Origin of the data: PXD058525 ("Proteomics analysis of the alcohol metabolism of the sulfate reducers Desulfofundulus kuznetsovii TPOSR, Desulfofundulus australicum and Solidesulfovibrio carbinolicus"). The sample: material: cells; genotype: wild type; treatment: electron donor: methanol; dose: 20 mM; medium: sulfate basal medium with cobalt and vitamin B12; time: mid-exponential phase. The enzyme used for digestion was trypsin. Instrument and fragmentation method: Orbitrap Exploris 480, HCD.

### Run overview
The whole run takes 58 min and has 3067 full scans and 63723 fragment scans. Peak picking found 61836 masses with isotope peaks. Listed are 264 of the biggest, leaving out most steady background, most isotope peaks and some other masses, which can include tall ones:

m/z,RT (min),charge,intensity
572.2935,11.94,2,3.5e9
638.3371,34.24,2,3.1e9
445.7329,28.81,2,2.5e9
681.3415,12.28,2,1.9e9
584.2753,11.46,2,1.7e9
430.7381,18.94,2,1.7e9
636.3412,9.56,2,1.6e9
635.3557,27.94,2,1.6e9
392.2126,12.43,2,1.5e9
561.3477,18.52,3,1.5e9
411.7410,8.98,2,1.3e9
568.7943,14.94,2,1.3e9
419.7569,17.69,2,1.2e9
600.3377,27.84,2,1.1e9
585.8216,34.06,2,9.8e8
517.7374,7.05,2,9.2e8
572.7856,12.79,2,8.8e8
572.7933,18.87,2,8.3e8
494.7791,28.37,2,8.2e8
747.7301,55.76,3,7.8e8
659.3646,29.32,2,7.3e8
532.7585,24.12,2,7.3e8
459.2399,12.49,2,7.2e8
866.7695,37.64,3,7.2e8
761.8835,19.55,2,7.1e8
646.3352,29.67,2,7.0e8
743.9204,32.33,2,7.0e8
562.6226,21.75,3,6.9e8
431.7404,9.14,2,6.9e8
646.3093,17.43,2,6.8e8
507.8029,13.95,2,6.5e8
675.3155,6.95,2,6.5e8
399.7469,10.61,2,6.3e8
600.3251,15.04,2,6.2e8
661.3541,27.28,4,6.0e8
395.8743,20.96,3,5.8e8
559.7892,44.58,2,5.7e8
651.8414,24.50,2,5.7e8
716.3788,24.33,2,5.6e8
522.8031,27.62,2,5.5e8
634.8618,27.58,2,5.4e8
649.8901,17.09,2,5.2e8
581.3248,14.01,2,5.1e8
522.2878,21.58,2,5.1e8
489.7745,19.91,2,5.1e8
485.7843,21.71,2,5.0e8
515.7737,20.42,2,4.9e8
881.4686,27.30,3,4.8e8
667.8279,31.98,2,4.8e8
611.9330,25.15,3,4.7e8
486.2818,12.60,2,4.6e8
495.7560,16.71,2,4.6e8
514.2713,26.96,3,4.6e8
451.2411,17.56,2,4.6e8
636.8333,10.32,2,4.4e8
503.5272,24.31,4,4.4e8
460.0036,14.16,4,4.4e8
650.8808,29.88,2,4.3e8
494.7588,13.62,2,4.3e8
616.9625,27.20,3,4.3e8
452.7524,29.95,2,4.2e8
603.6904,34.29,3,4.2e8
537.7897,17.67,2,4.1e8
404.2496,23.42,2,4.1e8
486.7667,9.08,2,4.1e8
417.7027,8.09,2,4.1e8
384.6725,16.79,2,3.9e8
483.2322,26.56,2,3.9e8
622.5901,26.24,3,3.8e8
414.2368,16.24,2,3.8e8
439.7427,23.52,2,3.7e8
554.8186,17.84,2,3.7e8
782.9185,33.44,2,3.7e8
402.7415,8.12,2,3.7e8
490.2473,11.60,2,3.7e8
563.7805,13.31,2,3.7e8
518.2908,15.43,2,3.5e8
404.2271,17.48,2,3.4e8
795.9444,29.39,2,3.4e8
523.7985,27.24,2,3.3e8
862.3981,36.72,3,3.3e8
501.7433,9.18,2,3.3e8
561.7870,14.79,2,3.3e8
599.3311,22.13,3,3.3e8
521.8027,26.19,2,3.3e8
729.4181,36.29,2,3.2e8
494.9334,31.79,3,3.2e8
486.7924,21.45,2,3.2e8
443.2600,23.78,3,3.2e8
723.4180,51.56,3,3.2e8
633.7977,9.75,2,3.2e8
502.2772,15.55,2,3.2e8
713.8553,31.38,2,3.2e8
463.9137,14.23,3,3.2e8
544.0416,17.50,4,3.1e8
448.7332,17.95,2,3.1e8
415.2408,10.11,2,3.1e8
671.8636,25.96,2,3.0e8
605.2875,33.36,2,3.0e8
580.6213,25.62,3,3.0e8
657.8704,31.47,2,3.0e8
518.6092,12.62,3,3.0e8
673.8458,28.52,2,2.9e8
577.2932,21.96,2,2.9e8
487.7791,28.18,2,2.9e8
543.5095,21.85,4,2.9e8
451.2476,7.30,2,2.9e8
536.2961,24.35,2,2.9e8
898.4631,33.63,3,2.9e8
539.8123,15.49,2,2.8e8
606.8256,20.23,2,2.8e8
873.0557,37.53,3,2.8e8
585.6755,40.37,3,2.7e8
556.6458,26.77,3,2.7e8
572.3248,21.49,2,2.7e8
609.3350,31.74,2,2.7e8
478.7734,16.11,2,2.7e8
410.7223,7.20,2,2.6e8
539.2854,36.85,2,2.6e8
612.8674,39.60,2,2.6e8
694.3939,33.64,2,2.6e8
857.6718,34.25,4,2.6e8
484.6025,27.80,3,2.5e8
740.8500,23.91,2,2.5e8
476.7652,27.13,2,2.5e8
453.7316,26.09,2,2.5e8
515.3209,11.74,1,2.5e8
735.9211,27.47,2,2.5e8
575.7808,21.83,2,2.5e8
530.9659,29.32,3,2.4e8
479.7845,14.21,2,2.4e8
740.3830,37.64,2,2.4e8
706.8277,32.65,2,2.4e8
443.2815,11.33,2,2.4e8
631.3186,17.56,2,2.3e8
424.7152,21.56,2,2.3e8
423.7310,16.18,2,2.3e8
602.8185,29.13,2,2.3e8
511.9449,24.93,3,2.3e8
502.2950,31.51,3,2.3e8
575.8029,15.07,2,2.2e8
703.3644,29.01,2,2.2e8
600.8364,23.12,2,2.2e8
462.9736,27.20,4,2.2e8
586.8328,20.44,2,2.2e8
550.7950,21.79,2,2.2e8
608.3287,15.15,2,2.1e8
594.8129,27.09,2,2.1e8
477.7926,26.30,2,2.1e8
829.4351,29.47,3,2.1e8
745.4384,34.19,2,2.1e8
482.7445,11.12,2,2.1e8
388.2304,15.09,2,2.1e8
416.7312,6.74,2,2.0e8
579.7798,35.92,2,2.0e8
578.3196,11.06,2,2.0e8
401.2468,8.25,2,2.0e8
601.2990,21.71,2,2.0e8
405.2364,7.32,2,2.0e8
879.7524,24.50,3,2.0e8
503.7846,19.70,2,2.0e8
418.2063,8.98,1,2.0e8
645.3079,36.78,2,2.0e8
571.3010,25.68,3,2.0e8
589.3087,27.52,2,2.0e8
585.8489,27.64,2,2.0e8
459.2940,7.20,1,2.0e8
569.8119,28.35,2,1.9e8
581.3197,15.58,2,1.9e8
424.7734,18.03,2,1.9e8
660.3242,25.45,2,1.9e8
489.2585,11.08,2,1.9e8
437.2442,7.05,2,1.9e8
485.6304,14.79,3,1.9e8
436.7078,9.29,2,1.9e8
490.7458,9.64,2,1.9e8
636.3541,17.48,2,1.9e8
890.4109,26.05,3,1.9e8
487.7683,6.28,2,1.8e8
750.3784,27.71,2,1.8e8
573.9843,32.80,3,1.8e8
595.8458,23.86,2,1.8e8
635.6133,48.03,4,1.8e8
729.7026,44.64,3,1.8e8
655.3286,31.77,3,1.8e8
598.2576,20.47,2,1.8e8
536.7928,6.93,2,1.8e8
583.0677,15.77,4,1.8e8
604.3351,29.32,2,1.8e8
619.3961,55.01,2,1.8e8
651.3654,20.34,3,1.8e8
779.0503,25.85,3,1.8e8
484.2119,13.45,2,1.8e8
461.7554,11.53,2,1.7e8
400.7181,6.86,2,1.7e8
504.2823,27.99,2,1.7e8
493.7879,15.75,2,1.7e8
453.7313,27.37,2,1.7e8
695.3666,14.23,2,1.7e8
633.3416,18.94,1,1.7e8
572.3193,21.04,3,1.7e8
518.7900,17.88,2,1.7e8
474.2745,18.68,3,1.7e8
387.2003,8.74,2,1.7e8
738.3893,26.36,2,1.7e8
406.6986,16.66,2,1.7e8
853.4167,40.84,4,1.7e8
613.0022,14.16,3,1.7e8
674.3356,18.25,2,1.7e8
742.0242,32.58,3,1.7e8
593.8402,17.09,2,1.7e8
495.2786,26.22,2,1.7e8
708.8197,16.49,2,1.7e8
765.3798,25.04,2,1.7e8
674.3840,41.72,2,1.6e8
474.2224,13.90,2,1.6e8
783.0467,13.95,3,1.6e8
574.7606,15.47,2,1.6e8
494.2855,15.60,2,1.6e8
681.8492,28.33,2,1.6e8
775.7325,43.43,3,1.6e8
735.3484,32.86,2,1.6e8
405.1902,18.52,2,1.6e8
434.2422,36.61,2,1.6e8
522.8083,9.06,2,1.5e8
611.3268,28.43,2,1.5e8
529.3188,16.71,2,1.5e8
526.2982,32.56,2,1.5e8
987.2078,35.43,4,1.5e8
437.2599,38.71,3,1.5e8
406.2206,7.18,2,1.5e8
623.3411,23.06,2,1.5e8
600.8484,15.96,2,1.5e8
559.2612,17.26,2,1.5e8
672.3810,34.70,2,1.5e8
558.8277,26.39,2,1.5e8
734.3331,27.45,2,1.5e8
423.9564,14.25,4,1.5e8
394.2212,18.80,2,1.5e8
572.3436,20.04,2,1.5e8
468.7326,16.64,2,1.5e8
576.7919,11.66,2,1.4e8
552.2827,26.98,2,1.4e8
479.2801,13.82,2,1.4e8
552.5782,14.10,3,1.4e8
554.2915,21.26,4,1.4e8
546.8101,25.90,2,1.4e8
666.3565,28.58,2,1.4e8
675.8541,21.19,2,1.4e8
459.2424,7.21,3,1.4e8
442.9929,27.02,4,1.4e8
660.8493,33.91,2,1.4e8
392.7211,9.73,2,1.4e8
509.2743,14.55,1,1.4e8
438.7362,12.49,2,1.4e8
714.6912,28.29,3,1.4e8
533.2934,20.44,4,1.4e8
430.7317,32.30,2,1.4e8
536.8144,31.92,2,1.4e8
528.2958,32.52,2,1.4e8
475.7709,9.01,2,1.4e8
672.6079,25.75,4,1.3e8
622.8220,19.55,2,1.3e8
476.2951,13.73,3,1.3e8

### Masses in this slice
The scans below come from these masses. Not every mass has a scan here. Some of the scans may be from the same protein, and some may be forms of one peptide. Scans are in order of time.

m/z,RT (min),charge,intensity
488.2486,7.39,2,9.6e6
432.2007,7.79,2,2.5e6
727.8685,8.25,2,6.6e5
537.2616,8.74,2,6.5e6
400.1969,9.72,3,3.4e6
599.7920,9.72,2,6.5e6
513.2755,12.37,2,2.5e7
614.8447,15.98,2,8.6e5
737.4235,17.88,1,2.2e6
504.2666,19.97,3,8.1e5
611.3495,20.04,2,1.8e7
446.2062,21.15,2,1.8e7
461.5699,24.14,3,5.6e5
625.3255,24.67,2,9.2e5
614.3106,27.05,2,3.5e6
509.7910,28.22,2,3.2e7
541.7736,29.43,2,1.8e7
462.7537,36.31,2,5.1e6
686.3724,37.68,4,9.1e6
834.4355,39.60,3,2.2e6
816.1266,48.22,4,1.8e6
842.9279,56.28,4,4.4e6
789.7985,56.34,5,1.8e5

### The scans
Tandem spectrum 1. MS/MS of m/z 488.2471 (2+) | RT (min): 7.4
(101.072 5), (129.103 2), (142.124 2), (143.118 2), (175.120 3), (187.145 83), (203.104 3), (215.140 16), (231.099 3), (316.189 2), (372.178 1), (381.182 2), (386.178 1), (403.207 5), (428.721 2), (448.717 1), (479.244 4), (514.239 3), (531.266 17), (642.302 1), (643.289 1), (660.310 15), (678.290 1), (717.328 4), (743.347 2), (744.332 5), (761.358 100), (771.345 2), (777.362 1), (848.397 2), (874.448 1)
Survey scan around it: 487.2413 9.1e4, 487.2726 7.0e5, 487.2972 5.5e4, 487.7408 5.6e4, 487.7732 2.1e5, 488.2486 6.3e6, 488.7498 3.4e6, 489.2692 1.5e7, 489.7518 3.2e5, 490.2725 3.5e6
Explained peaks:
- 175.120: y1
- 403.207: y3
- 531.266: y4
- 660.310: y5
- 761.358: y6
- 381.182: y6^2
- 874.448: y7
- 215.140: b2
- 316.189: b3
- 386.178: y3-NH3
- 514.239: y4-NH3
- 642.302: y5-H2O
- 643.289: y5-NH3
- 743.347: y6-H2O
- 744.332: y6-NH3
- 372.178: y6-H2O^2
- 428.721: y7-H2O^2
- 187.145: a2
- 479.244: precursor-H2O^2
- 203.104: int(TE-CO)
- 231.099: int(TE)
- 101.072: Q immonium
Matches:
#1 TITEQNNR | 0.99

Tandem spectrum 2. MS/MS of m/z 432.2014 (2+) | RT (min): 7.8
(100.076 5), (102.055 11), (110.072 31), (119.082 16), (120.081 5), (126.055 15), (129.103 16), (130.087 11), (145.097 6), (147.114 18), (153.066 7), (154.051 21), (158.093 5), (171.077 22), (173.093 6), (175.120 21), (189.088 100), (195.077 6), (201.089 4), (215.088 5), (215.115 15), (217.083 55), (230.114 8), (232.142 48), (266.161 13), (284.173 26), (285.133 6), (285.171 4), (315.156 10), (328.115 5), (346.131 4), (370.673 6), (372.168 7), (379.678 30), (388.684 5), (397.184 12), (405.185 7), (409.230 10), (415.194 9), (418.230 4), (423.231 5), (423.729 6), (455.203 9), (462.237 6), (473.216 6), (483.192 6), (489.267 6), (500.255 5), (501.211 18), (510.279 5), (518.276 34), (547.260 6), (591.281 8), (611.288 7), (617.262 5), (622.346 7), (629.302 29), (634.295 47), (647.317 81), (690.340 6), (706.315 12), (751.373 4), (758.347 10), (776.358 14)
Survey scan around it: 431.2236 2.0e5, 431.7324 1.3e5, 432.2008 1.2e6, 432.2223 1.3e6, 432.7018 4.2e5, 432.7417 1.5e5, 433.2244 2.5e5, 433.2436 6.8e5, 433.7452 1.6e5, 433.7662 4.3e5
Explained peaks:
- 147.114: y1
- 284.173: y2
- 518.276: y4
- 647.317: y5
- 776.358: y6
- 388.684: y6^2
- 217.083: b2
- 129.103: y1-H2O
- 130.087: y1-NH3
- 266.161: y2-H2O
- 629.302: y5-H2O
- 315.156: y5-H2O^2
- 758.347: y6-H2O
- 379.678: y6-H2O^2
- 328.115: b3-H2O
- 189.088: a2
- 372.168: int(SFH)
- 501.211: int(ESFH)
- 102.055: E immonium
- 110.072: H immonium
- 120.081: F immonium
Matches:
#1 SEESFHK | 0.99

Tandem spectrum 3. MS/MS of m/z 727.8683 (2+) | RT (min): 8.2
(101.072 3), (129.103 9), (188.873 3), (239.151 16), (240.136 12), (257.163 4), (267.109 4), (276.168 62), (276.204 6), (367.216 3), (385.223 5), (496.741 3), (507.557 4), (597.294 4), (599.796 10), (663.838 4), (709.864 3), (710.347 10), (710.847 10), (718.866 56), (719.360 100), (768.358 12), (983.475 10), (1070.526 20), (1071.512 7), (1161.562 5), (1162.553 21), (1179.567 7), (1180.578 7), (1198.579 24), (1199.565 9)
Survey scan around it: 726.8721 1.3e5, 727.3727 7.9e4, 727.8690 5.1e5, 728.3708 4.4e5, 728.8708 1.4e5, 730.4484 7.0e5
Explained peaks:
- 276.168: y2
- 768.358: y6
- 983.475: y8
- 1070.526: y9
- 1198.579: y10
- 599.796: y10^2
- 663.838: y11^2
- 257.163: b2
- 385.223: b3
- 1179.567: b10
- 1180.578: y10-H2O
- 239.151: b2-H2O
- 240.136: b2-NH3
- 367.216: b3-H2O
- 1161.562: b10-H2O
- 1162.553: b10-NH3
- 101.072: a1
- 718.866: precursor-H2O^2
- 719.360: precursor-NH3^2
Matches:
#1 QKQSSKTEFDTR | 0.99

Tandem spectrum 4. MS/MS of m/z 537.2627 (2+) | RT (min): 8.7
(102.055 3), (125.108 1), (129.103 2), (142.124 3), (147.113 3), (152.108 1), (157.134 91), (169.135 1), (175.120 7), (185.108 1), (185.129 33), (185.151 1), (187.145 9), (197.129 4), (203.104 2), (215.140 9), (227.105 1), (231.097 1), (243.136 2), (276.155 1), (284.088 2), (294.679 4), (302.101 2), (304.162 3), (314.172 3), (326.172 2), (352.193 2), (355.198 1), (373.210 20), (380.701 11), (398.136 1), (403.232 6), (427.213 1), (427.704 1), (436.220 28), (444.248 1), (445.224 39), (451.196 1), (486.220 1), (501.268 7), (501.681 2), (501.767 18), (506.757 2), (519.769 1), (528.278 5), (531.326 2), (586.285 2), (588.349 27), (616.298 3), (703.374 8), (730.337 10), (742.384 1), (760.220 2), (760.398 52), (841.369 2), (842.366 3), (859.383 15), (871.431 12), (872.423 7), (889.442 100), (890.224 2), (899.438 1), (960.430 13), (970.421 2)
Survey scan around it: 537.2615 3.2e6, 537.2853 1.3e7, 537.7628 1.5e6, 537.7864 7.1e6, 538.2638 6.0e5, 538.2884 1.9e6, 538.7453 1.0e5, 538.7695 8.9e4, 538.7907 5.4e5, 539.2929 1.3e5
Explained peaks:
- 147.113: y1
- 276.155: y2
- 373.210: y3
- 444.248: y4
- 501.268: y5
- 616.298: y6
- 730.337: y7
- 859.383: y8
- 960.430: y9
- 215.140: b2
- 129.103: y1-H2O
- 355.198: y3-H2O
- 841.369: y8-H2O
- 842.366: y8-NH3
- 197.129: b2-H2O
- 326.172: b3-H2O
- 187.145: a2
- 102.055: E immonium
Matches:
#1 LTENDGAPEK | 0.99

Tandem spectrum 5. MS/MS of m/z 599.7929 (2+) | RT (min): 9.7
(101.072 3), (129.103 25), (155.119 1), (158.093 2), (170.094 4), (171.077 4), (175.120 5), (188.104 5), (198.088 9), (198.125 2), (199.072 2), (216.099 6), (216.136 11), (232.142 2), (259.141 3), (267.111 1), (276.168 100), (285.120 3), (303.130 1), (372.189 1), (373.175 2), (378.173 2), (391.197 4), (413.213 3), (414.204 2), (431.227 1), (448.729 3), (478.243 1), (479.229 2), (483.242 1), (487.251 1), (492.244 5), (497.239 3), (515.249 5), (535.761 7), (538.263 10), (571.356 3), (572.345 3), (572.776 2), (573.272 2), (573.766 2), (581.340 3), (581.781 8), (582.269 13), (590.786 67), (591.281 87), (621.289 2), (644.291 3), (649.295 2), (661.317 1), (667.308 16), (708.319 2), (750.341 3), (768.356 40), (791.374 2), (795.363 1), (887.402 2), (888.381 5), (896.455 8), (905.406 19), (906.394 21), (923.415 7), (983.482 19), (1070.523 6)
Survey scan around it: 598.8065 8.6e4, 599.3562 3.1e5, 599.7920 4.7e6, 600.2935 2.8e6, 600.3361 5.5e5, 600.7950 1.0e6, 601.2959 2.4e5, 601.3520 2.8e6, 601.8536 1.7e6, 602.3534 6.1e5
Compared with scan 3, this peptide measures about 256.15 Da lighter. Recurring here: scan 3's y2, y6, y8 and y9. Shifted by that mass, divided by the ion's charge: scan 3's b10 to 923.415 (b8 here), y11^2 to 535.761 (y9^2 here).
Explained peaks:
- 175.120: y1
- 276.168: y2
- 391.197: y3
- 538.263: y4
- 667.308: y5
- 768.356: y6
- 896.455: y7
- 448.729: y7^2
- 983.482: y8
- 492.244: y8^2
- 1070.523: y9
- 535.761: y9^2
- 216.099: b2
- 303.130: b3
- 431.227: b4
- 661.317: b6
- 923.415: b8
- 158.093: y1-NH3
- 259.141: y2-NH3
- 649.295: y5-H2O
- 750.341: y6-H2O
- 483.242: y8-H2O^2
- 198.088: b2-H2O
- 199.072: b2-NH3
- 285.120: b3-H2O
- 413.213: b4-H2O
- 414.204: b4-NH3
- 515.249: b5-NH3
- 644.291: b6-NH3
- 905.406: b8-H2O
- 906.394: b8-NH3
- 101.072: a1
- 188.104: a2
- 590.786: precursor-H2O^2
- 591.281: precursor-NH3^2
- 198.125: int(SK-H2O)
- 216.136: int(SK)
Matches:
#1 QSSKTEFDTR | 0.99

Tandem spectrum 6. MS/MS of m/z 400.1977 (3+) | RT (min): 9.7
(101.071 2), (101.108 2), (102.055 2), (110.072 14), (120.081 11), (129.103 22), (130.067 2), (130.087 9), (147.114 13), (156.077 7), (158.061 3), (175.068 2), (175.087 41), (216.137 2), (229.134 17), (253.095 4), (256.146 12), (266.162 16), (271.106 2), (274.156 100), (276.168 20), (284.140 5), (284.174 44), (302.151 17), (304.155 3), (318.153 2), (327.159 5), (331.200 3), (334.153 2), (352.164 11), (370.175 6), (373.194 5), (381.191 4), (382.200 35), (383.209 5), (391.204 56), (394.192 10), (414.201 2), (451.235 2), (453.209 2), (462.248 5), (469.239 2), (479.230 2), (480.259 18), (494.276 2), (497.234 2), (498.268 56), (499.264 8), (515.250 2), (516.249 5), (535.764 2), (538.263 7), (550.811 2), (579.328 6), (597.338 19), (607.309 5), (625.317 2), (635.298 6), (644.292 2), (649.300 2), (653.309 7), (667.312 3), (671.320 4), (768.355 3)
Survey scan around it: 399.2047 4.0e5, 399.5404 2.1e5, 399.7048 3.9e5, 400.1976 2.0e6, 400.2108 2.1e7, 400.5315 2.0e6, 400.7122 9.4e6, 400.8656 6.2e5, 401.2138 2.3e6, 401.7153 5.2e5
Same neutral mass as scan 5, in a different charge state and at about the same time. Shared peaks include that scan's y2, y4, y5, y6 and y9^2.
Explained peaks:
- 276.168: y2
- 538.263: y4
- 667.312: y5
- 334.153: y5^2
- 768.355: y6
- 535.764: y9^2
- 649.300: y5-H2O
- 414.201: b4-NH3
- 515.250: b5-NH3
- 644.292: b6-NH3
- 453.209: b8-H2O^2
- 101.071: a1
- 394.192: precursor-H2O^3
- 101.108: K immonium
- 102.055: E immonium
- 120.081: F immonium
Matches:
#1 QSSKTEFDTR | 0.90

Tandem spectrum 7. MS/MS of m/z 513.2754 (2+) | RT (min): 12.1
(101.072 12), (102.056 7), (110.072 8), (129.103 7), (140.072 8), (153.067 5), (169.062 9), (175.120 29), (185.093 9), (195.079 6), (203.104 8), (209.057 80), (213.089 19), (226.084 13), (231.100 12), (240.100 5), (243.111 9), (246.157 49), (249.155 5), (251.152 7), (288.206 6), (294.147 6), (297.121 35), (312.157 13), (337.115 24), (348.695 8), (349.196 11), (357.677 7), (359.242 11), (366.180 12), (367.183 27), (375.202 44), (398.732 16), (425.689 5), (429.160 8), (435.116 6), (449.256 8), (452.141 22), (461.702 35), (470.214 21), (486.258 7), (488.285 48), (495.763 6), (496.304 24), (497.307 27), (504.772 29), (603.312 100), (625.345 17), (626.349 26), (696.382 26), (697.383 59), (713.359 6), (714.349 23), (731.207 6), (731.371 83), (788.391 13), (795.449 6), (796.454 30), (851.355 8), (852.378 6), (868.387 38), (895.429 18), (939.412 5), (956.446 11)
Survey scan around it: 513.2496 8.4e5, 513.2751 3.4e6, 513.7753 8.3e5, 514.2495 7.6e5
Explained peaks:
- 175.120: y1
- 288.206: y2
- 359.242: y3
- 496.304: y4
- 625.345: y5
- 696.382: y6
- 348.695: y6^2
- 795.449: y7
- 231.100: b2
- 213.089: b2-H2O
- 312.157: b3-H2O
- 102.056: a1
- 203.104: a2
- 110.072: H immonium
Matches:
#1 ETVAEHALR | 0.99

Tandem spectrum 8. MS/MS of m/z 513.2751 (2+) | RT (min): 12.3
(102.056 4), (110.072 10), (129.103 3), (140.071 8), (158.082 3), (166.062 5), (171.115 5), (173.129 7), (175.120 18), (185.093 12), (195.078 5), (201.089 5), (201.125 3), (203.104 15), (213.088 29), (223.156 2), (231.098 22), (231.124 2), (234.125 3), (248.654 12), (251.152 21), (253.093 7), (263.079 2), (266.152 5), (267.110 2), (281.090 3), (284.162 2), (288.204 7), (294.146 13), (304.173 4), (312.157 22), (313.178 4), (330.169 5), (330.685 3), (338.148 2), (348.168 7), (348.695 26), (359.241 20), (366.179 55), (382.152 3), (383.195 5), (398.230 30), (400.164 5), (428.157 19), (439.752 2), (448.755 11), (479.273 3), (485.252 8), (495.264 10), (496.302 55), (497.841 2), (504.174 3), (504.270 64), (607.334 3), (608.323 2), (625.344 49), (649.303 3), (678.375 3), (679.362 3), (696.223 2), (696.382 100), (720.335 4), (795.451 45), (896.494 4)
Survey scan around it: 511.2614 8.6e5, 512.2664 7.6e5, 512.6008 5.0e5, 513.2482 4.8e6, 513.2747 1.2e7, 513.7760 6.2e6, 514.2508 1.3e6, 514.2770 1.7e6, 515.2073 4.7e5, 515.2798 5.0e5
Same precursor as scan 7 and at about the same time. Shared peaks include that scan's y1, y2, y3, y4, y5, y6, y6^2 and y7.
Explained peaks:
- 175.120: y1
- 288.204: y2
- 359.241: y3
- 496.302: y4
- 248.654: y4^2
- 625.344: y5
- 313.178: y5^2
- 696.382: y6
- 348.695: y6^2
- 795.451: y7
- 398.230: y7^2
- 896.494: y8
- 448.755: y8^2
- 231.098: b2
- 330.169: b3
- 479.273: y4-NH3
- 607.334: y5-H2O
- 608.323: y5-NH3
- 304.173: y5-H2O^2
- 678.375: y6-H2O
- 679.362: y6-NH3
- 439.752: y8-H2O^2
- 213.088: b2-H2O
- 312.157: b3-H2O
- 383.195: b4-H2O
- 649.303: b6-H2O
- 720.335: b7-H2O
- 102.056: a1
- 203.104: a2
- 504.270: precursor-H2O^2
- 171.115: int(VA)
- 173.129: int(TV-CO)
- 201.089: int(AE)
- 201.125: int(TV)
- 267.110: int(EH)
- 338.148: int(AEH)
- 110.072: H immonium
Matches:
#1 ETVAEHALR | 0.99

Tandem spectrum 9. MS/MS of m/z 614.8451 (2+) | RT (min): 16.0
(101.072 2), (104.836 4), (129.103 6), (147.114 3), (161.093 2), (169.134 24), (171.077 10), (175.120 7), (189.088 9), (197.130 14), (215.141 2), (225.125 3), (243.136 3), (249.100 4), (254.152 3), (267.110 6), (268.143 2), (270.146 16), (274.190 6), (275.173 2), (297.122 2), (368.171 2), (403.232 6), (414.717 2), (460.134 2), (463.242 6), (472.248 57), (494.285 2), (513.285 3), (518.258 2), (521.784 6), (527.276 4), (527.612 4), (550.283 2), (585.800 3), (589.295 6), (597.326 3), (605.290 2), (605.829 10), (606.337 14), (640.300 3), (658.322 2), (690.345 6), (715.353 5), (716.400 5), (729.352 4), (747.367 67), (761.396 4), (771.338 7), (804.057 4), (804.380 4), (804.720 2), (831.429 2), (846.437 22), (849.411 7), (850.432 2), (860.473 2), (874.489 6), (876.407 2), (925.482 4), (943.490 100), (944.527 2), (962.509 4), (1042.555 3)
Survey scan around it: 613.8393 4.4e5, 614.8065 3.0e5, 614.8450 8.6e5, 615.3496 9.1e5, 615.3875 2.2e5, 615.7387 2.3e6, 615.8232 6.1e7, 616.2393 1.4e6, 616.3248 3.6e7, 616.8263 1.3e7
Explained peaks:
- 175.120: y1
- 716.400: y7
- 831.429: y8
- 944.527: y9
- 513.285: b4
- 268.143: b2-NH3
- 101.072: a1
- 605.829: precursor-H2O^2
- 606.337: precursor-NH3^2
Matches:
#1 QRLDAALTQGR | 0.90
Likely also present: STVPVGTADEVR, 2+, precursor 615.82. Ions: b2 189.088, y2 274.190, y3 403.232, y4 518.258, y5 589.295, y6 690.345, y7 747.367, y8 846.437, y9 943.490, y10 1042.555

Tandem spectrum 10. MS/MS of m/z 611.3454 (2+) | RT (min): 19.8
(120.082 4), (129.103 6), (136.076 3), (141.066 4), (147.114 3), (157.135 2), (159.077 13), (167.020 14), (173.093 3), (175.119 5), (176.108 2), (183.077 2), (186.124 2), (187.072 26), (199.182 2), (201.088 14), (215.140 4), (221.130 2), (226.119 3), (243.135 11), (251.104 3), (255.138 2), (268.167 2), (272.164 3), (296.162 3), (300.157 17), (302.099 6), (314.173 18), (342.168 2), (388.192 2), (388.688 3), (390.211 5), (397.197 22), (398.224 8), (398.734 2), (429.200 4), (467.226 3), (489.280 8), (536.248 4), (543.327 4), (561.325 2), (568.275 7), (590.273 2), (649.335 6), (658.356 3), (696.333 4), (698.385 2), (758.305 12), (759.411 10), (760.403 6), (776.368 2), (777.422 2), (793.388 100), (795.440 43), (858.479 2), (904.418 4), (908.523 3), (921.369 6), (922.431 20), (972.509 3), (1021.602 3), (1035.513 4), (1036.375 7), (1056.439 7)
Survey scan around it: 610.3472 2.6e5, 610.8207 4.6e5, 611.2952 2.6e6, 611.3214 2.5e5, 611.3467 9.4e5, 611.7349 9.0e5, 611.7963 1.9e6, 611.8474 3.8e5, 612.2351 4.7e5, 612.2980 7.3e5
Explained peaks:
- 147.114: y1
- 561.325: y5
- 698.385: y6
- 795.440: y7
- 398.224: y7^2
- 908.523: y8
- 1021.602: y9
- 201.088: b2
- 314.173: b3
- 129.103: y1-H2O
- 272.164: y5-H2O^2
- 777.422: y7-H2O
- 183.077: b2-H2O
- 296.162: b3-H2O
- 173.093: a2
- 536.248: int(PHETA)
- 649.335: int(PHETAL)
Matches:
#1 EALIPHETALK | 0.90
Likely also present: DALEPQTYER, 2+, precursor 611.29. Ions: y1 175.119, b2 187.072, b3 300.157, b4 429.200, y3 467.226, y4 568.275, y5 696.333, y6 793.388, y7 922.431, y8 1035.513

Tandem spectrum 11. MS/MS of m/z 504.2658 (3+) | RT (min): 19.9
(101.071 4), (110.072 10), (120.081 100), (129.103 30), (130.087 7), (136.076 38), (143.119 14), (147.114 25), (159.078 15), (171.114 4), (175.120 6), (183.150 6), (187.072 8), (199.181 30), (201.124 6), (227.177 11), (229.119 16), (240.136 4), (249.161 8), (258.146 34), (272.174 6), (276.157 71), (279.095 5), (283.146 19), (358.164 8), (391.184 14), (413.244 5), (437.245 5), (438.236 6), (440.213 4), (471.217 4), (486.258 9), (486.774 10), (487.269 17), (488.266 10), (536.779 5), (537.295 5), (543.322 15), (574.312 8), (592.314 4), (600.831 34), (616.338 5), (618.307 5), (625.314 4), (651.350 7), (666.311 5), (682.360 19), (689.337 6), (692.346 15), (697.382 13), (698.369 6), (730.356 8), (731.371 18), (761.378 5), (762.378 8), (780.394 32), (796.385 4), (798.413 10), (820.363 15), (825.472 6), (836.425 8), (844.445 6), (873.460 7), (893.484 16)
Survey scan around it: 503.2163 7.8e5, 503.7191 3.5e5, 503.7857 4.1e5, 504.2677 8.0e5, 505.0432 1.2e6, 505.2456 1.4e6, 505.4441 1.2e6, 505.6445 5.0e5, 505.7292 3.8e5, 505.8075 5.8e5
Explained peaks:
- 147.114: y1
- 697.382: y5
- 825.472: y6
- 413.244: y6^2
- 486.774: y7^2
- 543.322: y8^2
- 600.831: y9^2
- 682.360: y10^2
- 129.103: y1-H2O
- 130.087: y1-NH3
- 276.157: y4-NH3^2
- 592.314: y9-NH3^2
- 283.146: a2
- 201.124: int(DL-CO)
- 229.119: int(DL)
- 240.136: int(KE-H2O)
- 258.146: int(KE)
- 101.071: Q immonium
- 110.072: H immonium
- 120.081: F immonium
- 136.076: Y immonium
Matches:
#1 FYDLFKEQHRK | 0.99

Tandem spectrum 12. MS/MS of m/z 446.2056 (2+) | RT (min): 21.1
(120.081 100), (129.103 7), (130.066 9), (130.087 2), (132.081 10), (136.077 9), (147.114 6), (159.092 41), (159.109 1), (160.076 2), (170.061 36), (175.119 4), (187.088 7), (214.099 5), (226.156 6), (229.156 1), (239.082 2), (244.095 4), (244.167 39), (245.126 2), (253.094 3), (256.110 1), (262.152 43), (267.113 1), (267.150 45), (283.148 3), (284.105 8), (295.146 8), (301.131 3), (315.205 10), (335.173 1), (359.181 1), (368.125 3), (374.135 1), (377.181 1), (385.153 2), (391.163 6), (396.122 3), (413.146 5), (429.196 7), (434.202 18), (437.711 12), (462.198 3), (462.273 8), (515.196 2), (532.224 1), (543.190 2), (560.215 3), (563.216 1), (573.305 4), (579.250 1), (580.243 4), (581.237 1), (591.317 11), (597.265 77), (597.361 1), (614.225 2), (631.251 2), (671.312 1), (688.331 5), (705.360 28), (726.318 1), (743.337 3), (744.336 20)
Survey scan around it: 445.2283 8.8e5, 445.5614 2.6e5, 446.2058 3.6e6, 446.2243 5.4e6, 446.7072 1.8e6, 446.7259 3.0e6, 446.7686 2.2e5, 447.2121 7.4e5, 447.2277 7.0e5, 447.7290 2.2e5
Explained peaks:
- 175.119: y1
- 262.152: y2
- 377.181: y3
- 434.202: y4
- 597.265: y5
- 744.336: y6
- 295.146: b2
- 245.126: y2-NH3
- 579.250: y5-H2O
- 580.243: y5-NH3
- 726.318: y6-H2O
- 267.150: a2
- 120.081: F immonium
- 136.077: Y immonium
Matches:
#1 FFYGDSR | 0.99
Likely also present: WNEFAPK, 2+, precursor 446.22. Ions: y1 147.114, y2 244.167, b2 301.131, y3 315.205, y4 462.273, y5 591.317, y6 705.360

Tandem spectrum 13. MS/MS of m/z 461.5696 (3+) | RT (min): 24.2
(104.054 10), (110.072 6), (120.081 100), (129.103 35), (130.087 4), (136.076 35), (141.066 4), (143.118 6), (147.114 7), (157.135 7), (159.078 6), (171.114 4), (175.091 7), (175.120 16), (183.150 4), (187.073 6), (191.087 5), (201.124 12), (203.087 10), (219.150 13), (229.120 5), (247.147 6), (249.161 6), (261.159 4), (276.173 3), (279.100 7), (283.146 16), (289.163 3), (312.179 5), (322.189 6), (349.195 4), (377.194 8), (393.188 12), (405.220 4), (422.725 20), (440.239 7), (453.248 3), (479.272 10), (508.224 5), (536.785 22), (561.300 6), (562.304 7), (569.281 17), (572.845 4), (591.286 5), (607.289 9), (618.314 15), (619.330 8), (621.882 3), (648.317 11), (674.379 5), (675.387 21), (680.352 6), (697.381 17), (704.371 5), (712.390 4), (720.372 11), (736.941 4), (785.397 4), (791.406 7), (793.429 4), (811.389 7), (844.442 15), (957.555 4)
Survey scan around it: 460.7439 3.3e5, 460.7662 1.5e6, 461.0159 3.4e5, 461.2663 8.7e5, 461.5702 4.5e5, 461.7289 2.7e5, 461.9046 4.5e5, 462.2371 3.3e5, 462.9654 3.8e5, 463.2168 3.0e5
Relative to scan 11, the neutral mass is about 128.09 Da lighter. Shifted by that mass, divided by the ion's charge: scan 11's y5 to 569.281 (y4 here), y6 to 697.381 (y5 here), y6^2 to 349.195 (y5^2 here), y7^2 to 422.725 (y6^2 here), y8^2 to 479.272 (y7^2 here).
Explained peaks:
- 175.120: y1
- 312.179: y2
- 440.239: y3
- 569.281: y4
- 697.381: y5
- 349.195: y5^2
- 844.442: y6
- 422.725: y6^2
- 479.272: y7^2
- 536.785: y8^2
- 618.314: y9^2
- 680.352: y5-NH3
- 283.146: a2
- 201.124: int(DL-CO)
- 229.120: int(DL)
- 261.159: int(LF)
- 276.173: int(FK)
- 279.100: int(YD)
- 110.072: H immonium
- 120.081: F immonium
- 136.076: Y immonium
Matches:
#1 FYDLFKEQHR | 0.99

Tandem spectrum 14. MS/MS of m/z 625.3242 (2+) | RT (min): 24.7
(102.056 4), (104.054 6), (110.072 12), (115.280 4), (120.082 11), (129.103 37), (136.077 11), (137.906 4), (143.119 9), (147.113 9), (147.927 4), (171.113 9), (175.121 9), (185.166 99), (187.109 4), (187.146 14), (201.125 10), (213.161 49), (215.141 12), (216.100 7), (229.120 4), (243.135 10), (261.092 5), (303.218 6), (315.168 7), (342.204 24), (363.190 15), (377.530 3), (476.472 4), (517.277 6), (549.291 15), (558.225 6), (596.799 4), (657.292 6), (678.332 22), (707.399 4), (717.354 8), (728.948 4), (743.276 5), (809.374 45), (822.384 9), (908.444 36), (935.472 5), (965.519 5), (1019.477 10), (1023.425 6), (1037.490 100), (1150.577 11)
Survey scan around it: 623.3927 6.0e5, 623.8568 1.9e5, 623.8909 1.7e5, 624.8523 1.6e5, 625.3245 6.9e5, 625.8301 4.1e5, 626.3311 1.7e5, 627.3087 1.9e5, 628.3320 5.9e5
Explained peaks:
- 147.113: y1
- 363.190: y3
- 549.291: y5
- 678.332: y6
- 809.374: y7
- 908.444: y8
- 1037.490: y9
- 1150.577: y10
- 213.161: b2
- 342.204: b3
- 129.103: y1-H2O
- 1019.477: y9-H2O
- 185.166: a2
- 187.109: int(SV)
- 201.125: int(EV-CO)
- 215.141: int(IE-CO)
- 229.120: int(EV)
- 243.135: int(IE)
- 261.092: int(ME)
- 102.056: E immonium
- 104.054: M immonium
Matches:
#1 VIEVMESVSEK | 0.99

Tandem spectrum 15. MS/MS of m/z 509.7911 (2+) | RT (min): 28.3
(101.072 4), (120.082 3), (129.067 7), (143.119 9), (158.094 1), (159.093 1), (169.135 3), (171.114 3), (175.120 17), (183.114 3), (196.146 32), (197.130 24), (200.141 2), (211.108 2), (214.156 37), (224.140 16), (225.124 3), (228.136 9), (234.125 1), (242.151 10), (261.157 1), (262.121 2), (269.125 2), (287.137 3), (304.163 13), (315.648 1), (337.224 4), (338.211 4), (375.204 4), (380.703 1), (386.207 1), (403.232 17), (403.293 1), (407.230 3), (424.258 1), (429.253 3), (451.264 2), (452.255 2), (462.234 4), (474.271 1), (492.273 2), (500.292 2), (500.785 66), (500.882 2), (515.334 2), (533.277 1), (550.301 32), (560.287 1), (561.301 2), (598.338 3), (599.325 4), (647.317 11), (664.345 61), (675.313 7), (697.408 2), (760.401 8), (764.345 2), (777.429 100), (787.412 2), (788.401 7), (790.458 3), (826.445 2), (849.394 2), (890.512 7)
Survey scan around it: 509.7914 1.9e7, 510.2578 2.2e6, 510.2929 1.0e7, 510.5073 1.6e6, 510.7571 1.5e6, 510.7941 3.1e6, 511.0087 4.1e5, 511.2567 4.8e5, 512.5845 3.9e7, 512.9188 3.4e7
Explained peaks:
- 175.120: y1
- 304.163: y2
- 403.232: y3
- 550.301: y4
- 664.345: y5
- 777.429: y6
- 890.512: y7
- 242.151: b2
- 158.094: y1-NH3
- 287.137: y2-NH3
- 386.207: y3-NH3
- 533.277: y4-NH3
- 647.317: y5-NH3
- 760.401: y6-NH3
- 380.703: y6-NH3^2
- 224.140: b2-H2O
- 225.124: b2-NH3
- 337.224: b3-H2O
- 338.211: b3-NH3
- 451.264: b4-H2O
- 452.255: b4-NH3
- 598.338: b5-H2O
- 599.325: b5-NH3
- 697.408: b6-H2O
- 826.445: b7-H2O
- 101.072: a1
- 214.156: a2
- 500.785: precursor-H2O^2
- 200.141: int(LN-CO)
- 228.136: int(LN)
- 234.125: int(NF-CO)
- 262.121: int(NF)
- 375.204: int(LNF)
- 474.271: int(LNFV)
- 120.082: F immonium
Matches:
#1 QILNFVER | 0.99

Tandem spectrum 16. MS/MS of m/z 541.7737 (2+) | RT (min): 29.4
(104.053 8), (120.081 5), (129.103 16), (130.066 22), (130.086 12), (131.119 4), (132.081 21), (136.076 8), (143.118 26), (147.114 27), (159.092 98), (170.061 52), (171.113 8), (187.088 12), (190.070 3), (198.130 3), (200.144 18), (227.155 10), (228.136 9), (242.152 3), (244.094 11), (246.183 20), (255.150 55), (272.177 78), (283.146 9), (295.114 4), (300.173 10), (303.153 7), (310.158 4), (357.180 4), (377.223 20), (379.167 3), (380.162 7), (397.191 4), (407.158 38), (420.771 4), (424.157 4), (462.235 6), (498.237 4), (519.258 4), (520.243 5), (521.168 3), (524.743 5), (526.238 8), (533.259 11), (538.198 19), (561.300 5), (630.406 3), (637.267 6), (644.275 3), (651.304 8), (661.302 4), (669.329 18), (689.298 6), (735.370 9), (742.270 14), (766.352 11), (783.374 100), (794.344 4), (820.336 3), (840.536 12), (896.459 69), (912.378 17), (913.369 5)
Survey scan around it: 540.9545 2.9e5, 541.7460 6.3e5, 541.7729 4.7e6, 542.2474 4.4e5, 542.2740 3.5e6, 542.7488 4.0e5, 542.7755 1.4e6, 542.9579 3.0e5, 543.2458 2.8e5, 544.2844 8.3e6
Explained peaks:
- 147.114: y1
- 246.183: y2
- 377.223: y3
- 669.329: y5
- 783.374: y6
- 896.459: y7
- 300.173: b2
- 129.103: y1-H2O
- 130.086: y1-NH3
- 766.352: y6-NH3
- 397.191: b3-NH3
- 526.238: b4-NH3
- 689.298: b5-NH3
- 820.336: b6-NH3
- 272.177: a2
- 533.259: precursor-NH3^2
- 228.136: int(LN)
- 244.094: int(NE)
- 295.114: int(YM)
- 357.180: int(LNE)
- 407.158: int(NEY)
- 424.157: int(EYM)
- 520.243: int(LNEY)
- 538.198: int(NEYM)
- 104.053: M immonium
- 136.076: Y immonium
- 159.092: W immonium
Matches:
#1 WLNEYMVK | 0.99

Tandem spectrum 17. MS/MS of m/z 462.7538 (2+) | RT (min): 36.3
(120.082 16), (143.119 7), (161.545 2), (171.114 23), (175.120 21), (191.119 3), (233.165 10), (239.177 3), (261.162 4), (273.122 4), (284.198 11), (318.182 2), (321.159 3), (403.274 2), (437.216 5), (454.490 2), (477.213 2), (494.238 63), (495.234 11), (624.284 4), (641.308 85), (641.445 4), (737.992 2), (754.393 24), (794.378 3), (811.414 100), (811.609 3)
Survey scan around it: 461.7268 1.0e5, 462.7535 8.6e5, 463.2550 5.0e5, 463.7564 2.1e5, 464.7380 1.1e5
Explained peaks:
- 175.120: y1
- 437.216: y3
- 494.238: y4
- 641.308: y5
- 321.159: y5^2
- 754.393: y6
- 811.414: y7
- 171.114: b2
- 284.198: b3
- 273.122: y2-NH3
- 477.213: y4-NH3
- 624.284: y5-NH3
- 143.119: a2
- 233.165: int(LF-CO)
- 261.162: int(LF)
- 318.182: int(GLF)
- 120.082: F immonium
Matches:
#1 IGLFGFDR | 0.99

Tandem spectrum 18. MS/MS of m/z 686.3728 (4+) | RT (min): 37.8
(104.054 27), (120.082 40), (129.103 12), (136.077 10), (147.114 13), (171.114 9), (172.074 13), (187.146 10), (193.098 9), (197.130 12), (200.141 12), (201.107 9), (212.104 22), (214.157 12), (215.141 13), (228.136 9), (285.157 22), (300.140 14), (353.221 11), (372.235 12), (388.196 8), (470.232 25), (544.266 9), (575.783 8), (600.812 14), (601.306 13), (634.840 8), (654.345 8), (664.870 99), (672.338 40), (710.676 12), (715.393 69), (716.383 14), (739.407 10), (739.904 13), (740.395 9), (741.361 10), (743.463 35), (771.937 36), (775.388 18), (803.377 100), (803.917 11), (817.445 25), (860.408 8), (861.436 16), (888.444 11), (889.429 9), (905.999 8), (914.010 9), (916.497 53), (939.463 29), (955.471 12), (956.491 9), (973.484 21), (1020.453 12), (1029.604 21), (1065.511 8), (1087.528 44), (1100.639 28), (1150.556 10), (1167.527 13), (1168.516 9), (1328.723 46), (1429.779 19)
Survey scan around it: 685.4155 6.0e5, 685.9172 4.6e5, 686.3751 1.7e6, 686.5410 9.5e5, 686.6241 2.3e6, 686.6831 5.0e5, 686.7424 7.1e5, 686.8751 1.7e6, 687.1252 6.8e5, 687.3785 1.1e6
Explained peaks:
- 147.114: y1
- 817.445: y7
- 1029.604: y9
- 1100.639: y10
- 1328.723: y12
- 664.870: y12^2
- 1429.779: y13
- 715.393: y13^2
- 771.937: y14^2
- 914.010: y17^2
- 601.306: b5
- 672.338: b6
- 803.377: b7
- 973.484: b9
- 1087.528: b10
- 544.266: b10^2
- 600.812: b11^2
- 129.103: y1-H2O
- 955.471: b9-H2O
- 775.388: a7
- 171.114: int(IG)
- 172.074: int(GN)
- 187.146: int(IT-CO)
- 197.130: int(IT-H2O)
- 200.141: int(NI-CO)
- 215.141: int(IT)
- 228.136: int(NI)
- 285.157: int(IGN)
- 300.140: int(PMA)
- 104.054: M immonium
Matches:
#1 LSRDEAMIGNIITPMAIVDEQGKIK | 0.99

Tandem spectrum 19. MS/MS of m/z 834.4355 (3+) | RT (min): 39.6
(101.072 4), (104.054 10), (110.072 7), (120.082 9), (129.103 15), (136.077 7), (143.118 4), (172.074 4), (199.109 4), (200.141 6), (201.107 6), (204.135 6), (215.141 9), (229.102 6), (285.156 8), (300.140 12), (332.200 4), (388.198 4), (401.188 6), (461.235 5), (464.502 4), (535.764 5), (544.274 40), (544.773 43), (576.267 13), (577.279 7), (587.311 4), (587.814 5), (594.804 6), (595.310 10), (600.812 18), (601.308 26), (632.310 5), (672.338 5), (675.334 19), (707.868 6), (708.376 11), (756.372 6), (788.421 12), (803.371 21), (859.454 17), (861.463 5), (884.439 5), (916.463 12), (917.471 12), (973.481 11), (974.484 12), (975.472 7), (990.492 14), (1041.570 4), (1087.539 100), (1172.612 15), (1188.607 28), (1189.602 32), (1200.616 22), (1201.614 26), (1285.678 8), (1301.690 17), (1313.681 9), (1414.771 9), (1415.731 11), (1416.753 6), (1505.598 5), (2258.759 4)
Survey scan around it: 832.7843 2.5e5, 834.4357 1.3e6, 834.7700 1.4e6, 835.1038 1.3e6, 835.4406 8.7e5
Compared with scan 18, this peptide measures about 241.18 Da lighter. Recurring here: that scan's b5, b6, b7, b9, b10, b10^2 and b11^2. Shifted by that mass, divided by the ion's charge: that scan's y7 to 576.267 (y5 here), y9 to 788.421 (y7 here), y10 to 859.454 (y8 here), y13 to 1188.607 (y11 here), y13^2 to 594.804 (y11^2 here).
Explained peaks:
- 204.135: y2
- 332.200: y3
- 461.235: y4
- 576.267: y5
- 675.334: y6
- 788.421: y7
- 859.454: y8
- 990.492: y9
- 1188.607: y11
- 594.804: y11^2
- 1301.690: y12
- 1414.771: y13
- 601.308: b5
- 672.338: b6
- 803.371: b7
- 916.463: b8
- 973.481: b9
- 1087.539: b10
- 544.274: b10^2
- 1200.616: b11
- 600.812: b11^2
- 1313.681: b12
- 707.868: b13^2
- 129.103: y1-H2O
- 535.764: y10-NH3^2
- 1172.612: a11
- 172.074: int(GN)
- 199.109: int(TP)
- 201.107: int(PM-CO)
- 215.141: int(IT)
- 229.102: int(PM)
- 285.156: int(IGN)
- 300.140: int(PMA)
- 401.188: int(TPMA)
- 101.072: Q immonium
- 104.054: M immonium
- 544.773: b10^2 iso1
- 917.471: b8 iso1
- 974.484: b9 iso1
- 1189.602: y11 iso1
- 1201.614: b11 iso1
Matches:
#1 LSRDEAMIGNIITPMAIVDEQGK | 0.99

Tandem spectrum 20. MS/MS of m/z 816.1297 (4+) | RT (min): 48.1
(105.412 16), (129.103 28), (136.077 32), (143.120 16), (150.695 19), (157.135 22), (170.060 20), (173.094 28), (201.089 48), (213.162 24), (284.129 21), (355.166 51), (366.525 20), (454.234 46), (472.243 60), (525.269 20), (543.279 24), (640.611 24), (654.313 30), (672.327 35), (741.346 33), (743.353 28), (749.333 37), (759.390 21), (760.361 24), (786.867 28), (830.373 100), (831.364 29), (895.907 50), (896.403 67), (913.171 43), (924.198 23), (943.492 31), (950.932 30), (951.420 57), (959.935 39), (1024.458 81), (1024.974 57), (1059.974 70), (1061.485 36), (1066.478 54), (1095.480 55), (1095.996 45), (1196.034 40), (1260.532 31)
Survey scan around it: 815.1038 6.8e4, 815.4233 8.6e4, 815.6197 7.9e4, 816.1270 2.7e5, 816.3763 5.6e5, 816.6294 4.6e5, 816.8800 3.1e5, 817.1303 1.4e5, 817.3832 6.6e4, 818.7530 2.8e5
Explained peaks:
- 749.333: y6
- 1066.478: y9
- 1260.532: y11
- 786.867: y14^2
- 830.373: y15^2
- 895.907: y16^2
- 959.935: y17^2
- 1024.458: y18^2
- 1059.974: y19^2
- 1095.480: y20^2
- 201.089: b2
- 472.243: b5
- 543.279: b6
- 672.327: b7
- 943.492: b10
- 950.932: y17-H2O^2
- 951.420: y17-NH3^2
- 284.129: b3-H2O
- 355.166: b4-H2O
- 454.234: b5-H2O
- 525.269: b6-H2O
- 654.313: b7-H2O
- 741.346: b8-H2O
- 173.094: a2
- 896.403: y16^2 iso1
Matches:
#1 EATAVAESLAEAAEQMSAQIGHSTEGMEEQR | 0.90

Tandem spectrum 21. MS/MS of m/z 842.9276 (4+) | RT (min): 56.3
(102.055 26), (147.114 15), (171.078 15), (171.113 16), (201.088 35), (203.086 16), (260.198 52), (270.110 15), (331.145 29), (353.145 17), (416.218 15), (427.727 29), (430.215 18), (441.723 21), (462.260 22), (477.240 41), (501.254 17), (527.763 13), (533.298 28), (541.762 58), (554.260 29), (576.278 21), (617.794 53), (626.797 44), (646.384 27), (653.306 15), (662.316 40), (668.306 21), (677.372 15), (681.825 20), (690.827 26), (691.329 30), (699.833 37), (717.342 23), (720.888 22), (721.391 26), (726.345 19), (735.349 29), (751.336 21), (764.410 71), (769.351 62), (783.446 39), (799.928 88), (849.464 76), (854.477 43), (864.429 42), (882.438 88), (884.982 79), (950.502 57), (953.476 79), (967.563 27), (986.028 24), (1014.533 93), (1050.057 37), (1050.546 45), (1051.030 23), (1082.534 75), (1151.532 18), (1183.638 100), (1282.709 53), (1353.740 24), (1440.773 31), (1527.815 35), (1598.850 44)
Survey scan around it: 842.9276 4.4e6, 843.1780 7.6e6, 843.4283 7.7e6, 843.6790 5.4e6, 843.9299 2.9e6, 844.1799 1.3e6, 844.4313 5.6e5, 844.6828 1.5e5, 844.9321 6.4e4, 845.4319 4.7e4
Explained peaks:
- 147.114: y1
- 260.198: y2
- 462.260: y4
- 533.298: y5
- 646.384: y6
- 783.446: y7
- 854.477: y8
- 967.563: y9
- 1183.638: y11
- 1282.709: y12
- 1353.740: y13
- 677.372: y13^2
- 1440.773: y14
- 720.888: y14^2
- 1527.815: y15
- 764.410: y15^2
- 1598.850: y16
- 799.928: y16^2
- 849.464: y17^2
- 884.982: y18^2
- 950.502: y19^2
- 986.028: y20^2
- 1014.533: y21^2
- 1050.057: y22^2
- 554.260: b5
- 668.306: b6
- 769.351: b7
- 882.438: b8
- 441.723: b8^2
- 953.476: b9
- 477.240: b9^2
- 541.762: b10^2
- 699.833: b14^2
- 735.349: b15^2
- 171.078: b2-H2O
- 751.336: b7-H2O
- 864.429: b8-H2O
- 1151.532: b11-H2O
- 576.278: b11-H2O^2
- 626.797: b12-H2O^2
- 662.316: b13-H2O^2
- 690.827: b14-H2O^2
- 726.345: b15-H2O^2
- 171.113: int(AV)
- 201.088: int(AE)
- 203.086: int(AM)
- 331.145: int(AGAM)
- 102.055: E immonium
- 691.329: b14-H2O^2 iso1
- 721.391: y14^2 iso1
Matches:
#1 STDHINTIAESTAGAMAVASSAVTDLAHLASDLK | 0.99

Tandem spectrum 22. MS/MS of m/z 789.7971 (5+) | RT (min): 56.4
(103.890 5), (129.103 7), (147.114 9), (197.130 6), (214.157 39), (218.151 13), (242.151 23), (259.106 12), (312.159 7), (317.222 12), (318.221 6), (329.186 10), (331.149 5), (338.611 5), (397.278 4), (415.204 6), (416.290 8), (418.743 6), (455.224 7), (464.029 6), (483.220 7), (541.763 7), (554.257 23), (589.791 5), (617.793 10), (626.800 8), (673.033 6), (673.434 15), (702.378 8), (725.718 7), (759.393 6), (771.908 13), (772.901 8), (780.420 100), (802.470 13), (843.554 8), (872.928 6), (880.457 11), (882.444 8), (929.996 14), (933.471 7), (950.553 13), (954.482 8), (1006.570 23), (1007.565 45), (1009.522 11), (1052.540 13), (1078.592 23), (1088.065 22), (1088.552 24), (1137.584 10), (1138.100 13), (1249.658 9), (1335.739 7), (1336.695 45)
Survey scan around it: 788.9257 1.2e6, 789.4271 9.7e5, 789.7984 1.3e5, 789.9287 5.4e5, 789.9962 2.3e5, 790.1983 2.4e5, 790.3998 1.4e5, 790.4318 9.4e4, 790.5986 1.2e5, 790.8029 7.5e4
Relative to scan 21, the neutral mass is about 576.27 Da heavier. Shared peaks include that scan's b5, b8 and b10^2. Moved by the same mass, divided by the ion's charge: scan 21's y15^2 to 1052.540 (y20^2 here), y16^2 to 1088.065 (y21^2 here), y17^2 to 1137.584 (y22^2 here).
Explained peaks:
- 418.743: y7^2
- 880.457: y16^2
- 929.996: y17^2
- 673.033: y19^3
- 1052.540: y20^2
- 1088.065: y21^2
- 725.718: y21^3
- 1137.584: y22^2
- 554.257: b5
- 882.444: b8
- 541.763: b10^2
- 933.471: y8-H2O
- 626.800: b12-H2O^2
Matches:
#1 STDHINTIAESTAGAMAVASSAVTDLAHLASDLKTSMTR | 0.60
#2 other | 0.40
Likely also present: QISGNAGFEGSIVVAK, 2+, precursor 788.92. Ions: y1 147.114, y2 218.151, b2 242.151, y3 317.222, b3 329.186, y4 416.290, y8 802.470, y10 1006.570

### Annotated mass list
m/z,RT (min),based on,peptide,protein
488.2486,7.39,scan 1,TITEQNNR,Chemotaxis protein (A0A4P6HNC6)
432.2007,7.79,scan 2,SEESFHK,DUF47 domain-containing protein (A0A4P6HR40)
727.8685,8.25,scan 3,QKQSSKTEFDTR,Chemotaxis protein (A0A4P6HNC6)
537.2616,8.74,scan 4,LTENDGAPEK,Chemotaxis protein (A0A4P6HNC6)
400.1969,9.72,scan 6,QSSKTEFDTR,Chemotaxis protein (A0A4P6HNC6)
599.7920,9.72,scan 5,QSSKTEFDTR,Chemotaxis protein (A0A4P6HNC6)
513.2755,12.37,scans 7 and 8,ETVAEHALR,Chemotaxis protein (A0A4P6HNC6)
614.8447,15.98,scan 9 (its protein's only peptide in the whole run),QRLDAALTQGR,Lauroyl acyltransferase (A0A4P6I5K2) (rests on one peptide)
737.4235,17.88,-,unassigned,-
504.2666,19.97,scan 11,FYDLFKEQHRK,DUF47 domain-containing protein (A0A4P6HR40)
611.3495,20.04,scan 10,EALIPHETALK,Chemotaxis protein (A0A4P6HNC6)
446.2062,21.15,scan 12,FFYGDSR,Chemotaxis protein (A0A4P6HNC6)
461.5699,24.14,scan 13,FYDLFKEQHR,DUF47 domain-containing protein (A0A4P6HR40)
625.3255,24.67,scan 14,VIEVMESVSEK,Chemotaxis protein (A0A4P6HNC6)
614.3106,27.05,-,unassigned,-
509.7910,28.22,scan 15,QILNFVER,Chemotaxis protein (A0A4P6HNC6)
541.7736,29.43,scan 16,WLNEYMVK,Chemotaxis protein (A0A4P6HNC6)
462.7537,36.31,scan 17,IGLFGFDR,DUF47 domain-containing protein (A0A4P6HR40)
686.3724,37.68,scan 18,LSRDEAMIGNIITPMAIVDEQGKIK,Chemotaxis protein (A0A4P6HNC6)
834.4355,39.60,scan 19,LSRDEAMIGNIITPMAIVDEQGK,Chemotaxis protein (A0A4P6HNC6)
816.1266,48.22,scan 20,EATAVAESLAEAAEQMSAQIGHSTEGMEEQR,Chemotaxis protein (A0A4P6HNC6)
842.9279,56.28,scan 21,STDHINTIAESTAGAMAVASSAVTDLAHLASDLK,Chemotaxis protein (A0A4P6HNC6)
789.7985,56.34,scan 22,STDHINTIAESTAGAMAVASSAVTDLAHLASDLKTSMTR (uncertain),"Chemotaxis protein (A0A4P6HNC6), if the peptide is right"

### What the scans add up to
- Scans 1, 3, 4, 5, 6, 7, 8, 10, 12, 14, 15, 16, 18, 19, 20 and 21: 14 peptides of Chemotaxis protein (C3Y92_16490, A0A4P6HNC6, Solidesulfovibrio carbinolicus). These scans cover residues 87-97, 100-142, 151-166, 169-180, 220-227, 234-264, 312-322, 437-444 and 469-502 of its 512 residues. Scan 22 may belong here too.
- Scans 2, 11, 13 and 17: 4 peptides of DUF47 domain-containing protein (C3Y92_16160, A0A4P6HR40, Solidesulfovibrio carbinolicus). These scans cover residues 12-22, 99-106 and 138-144 of its 211 residues.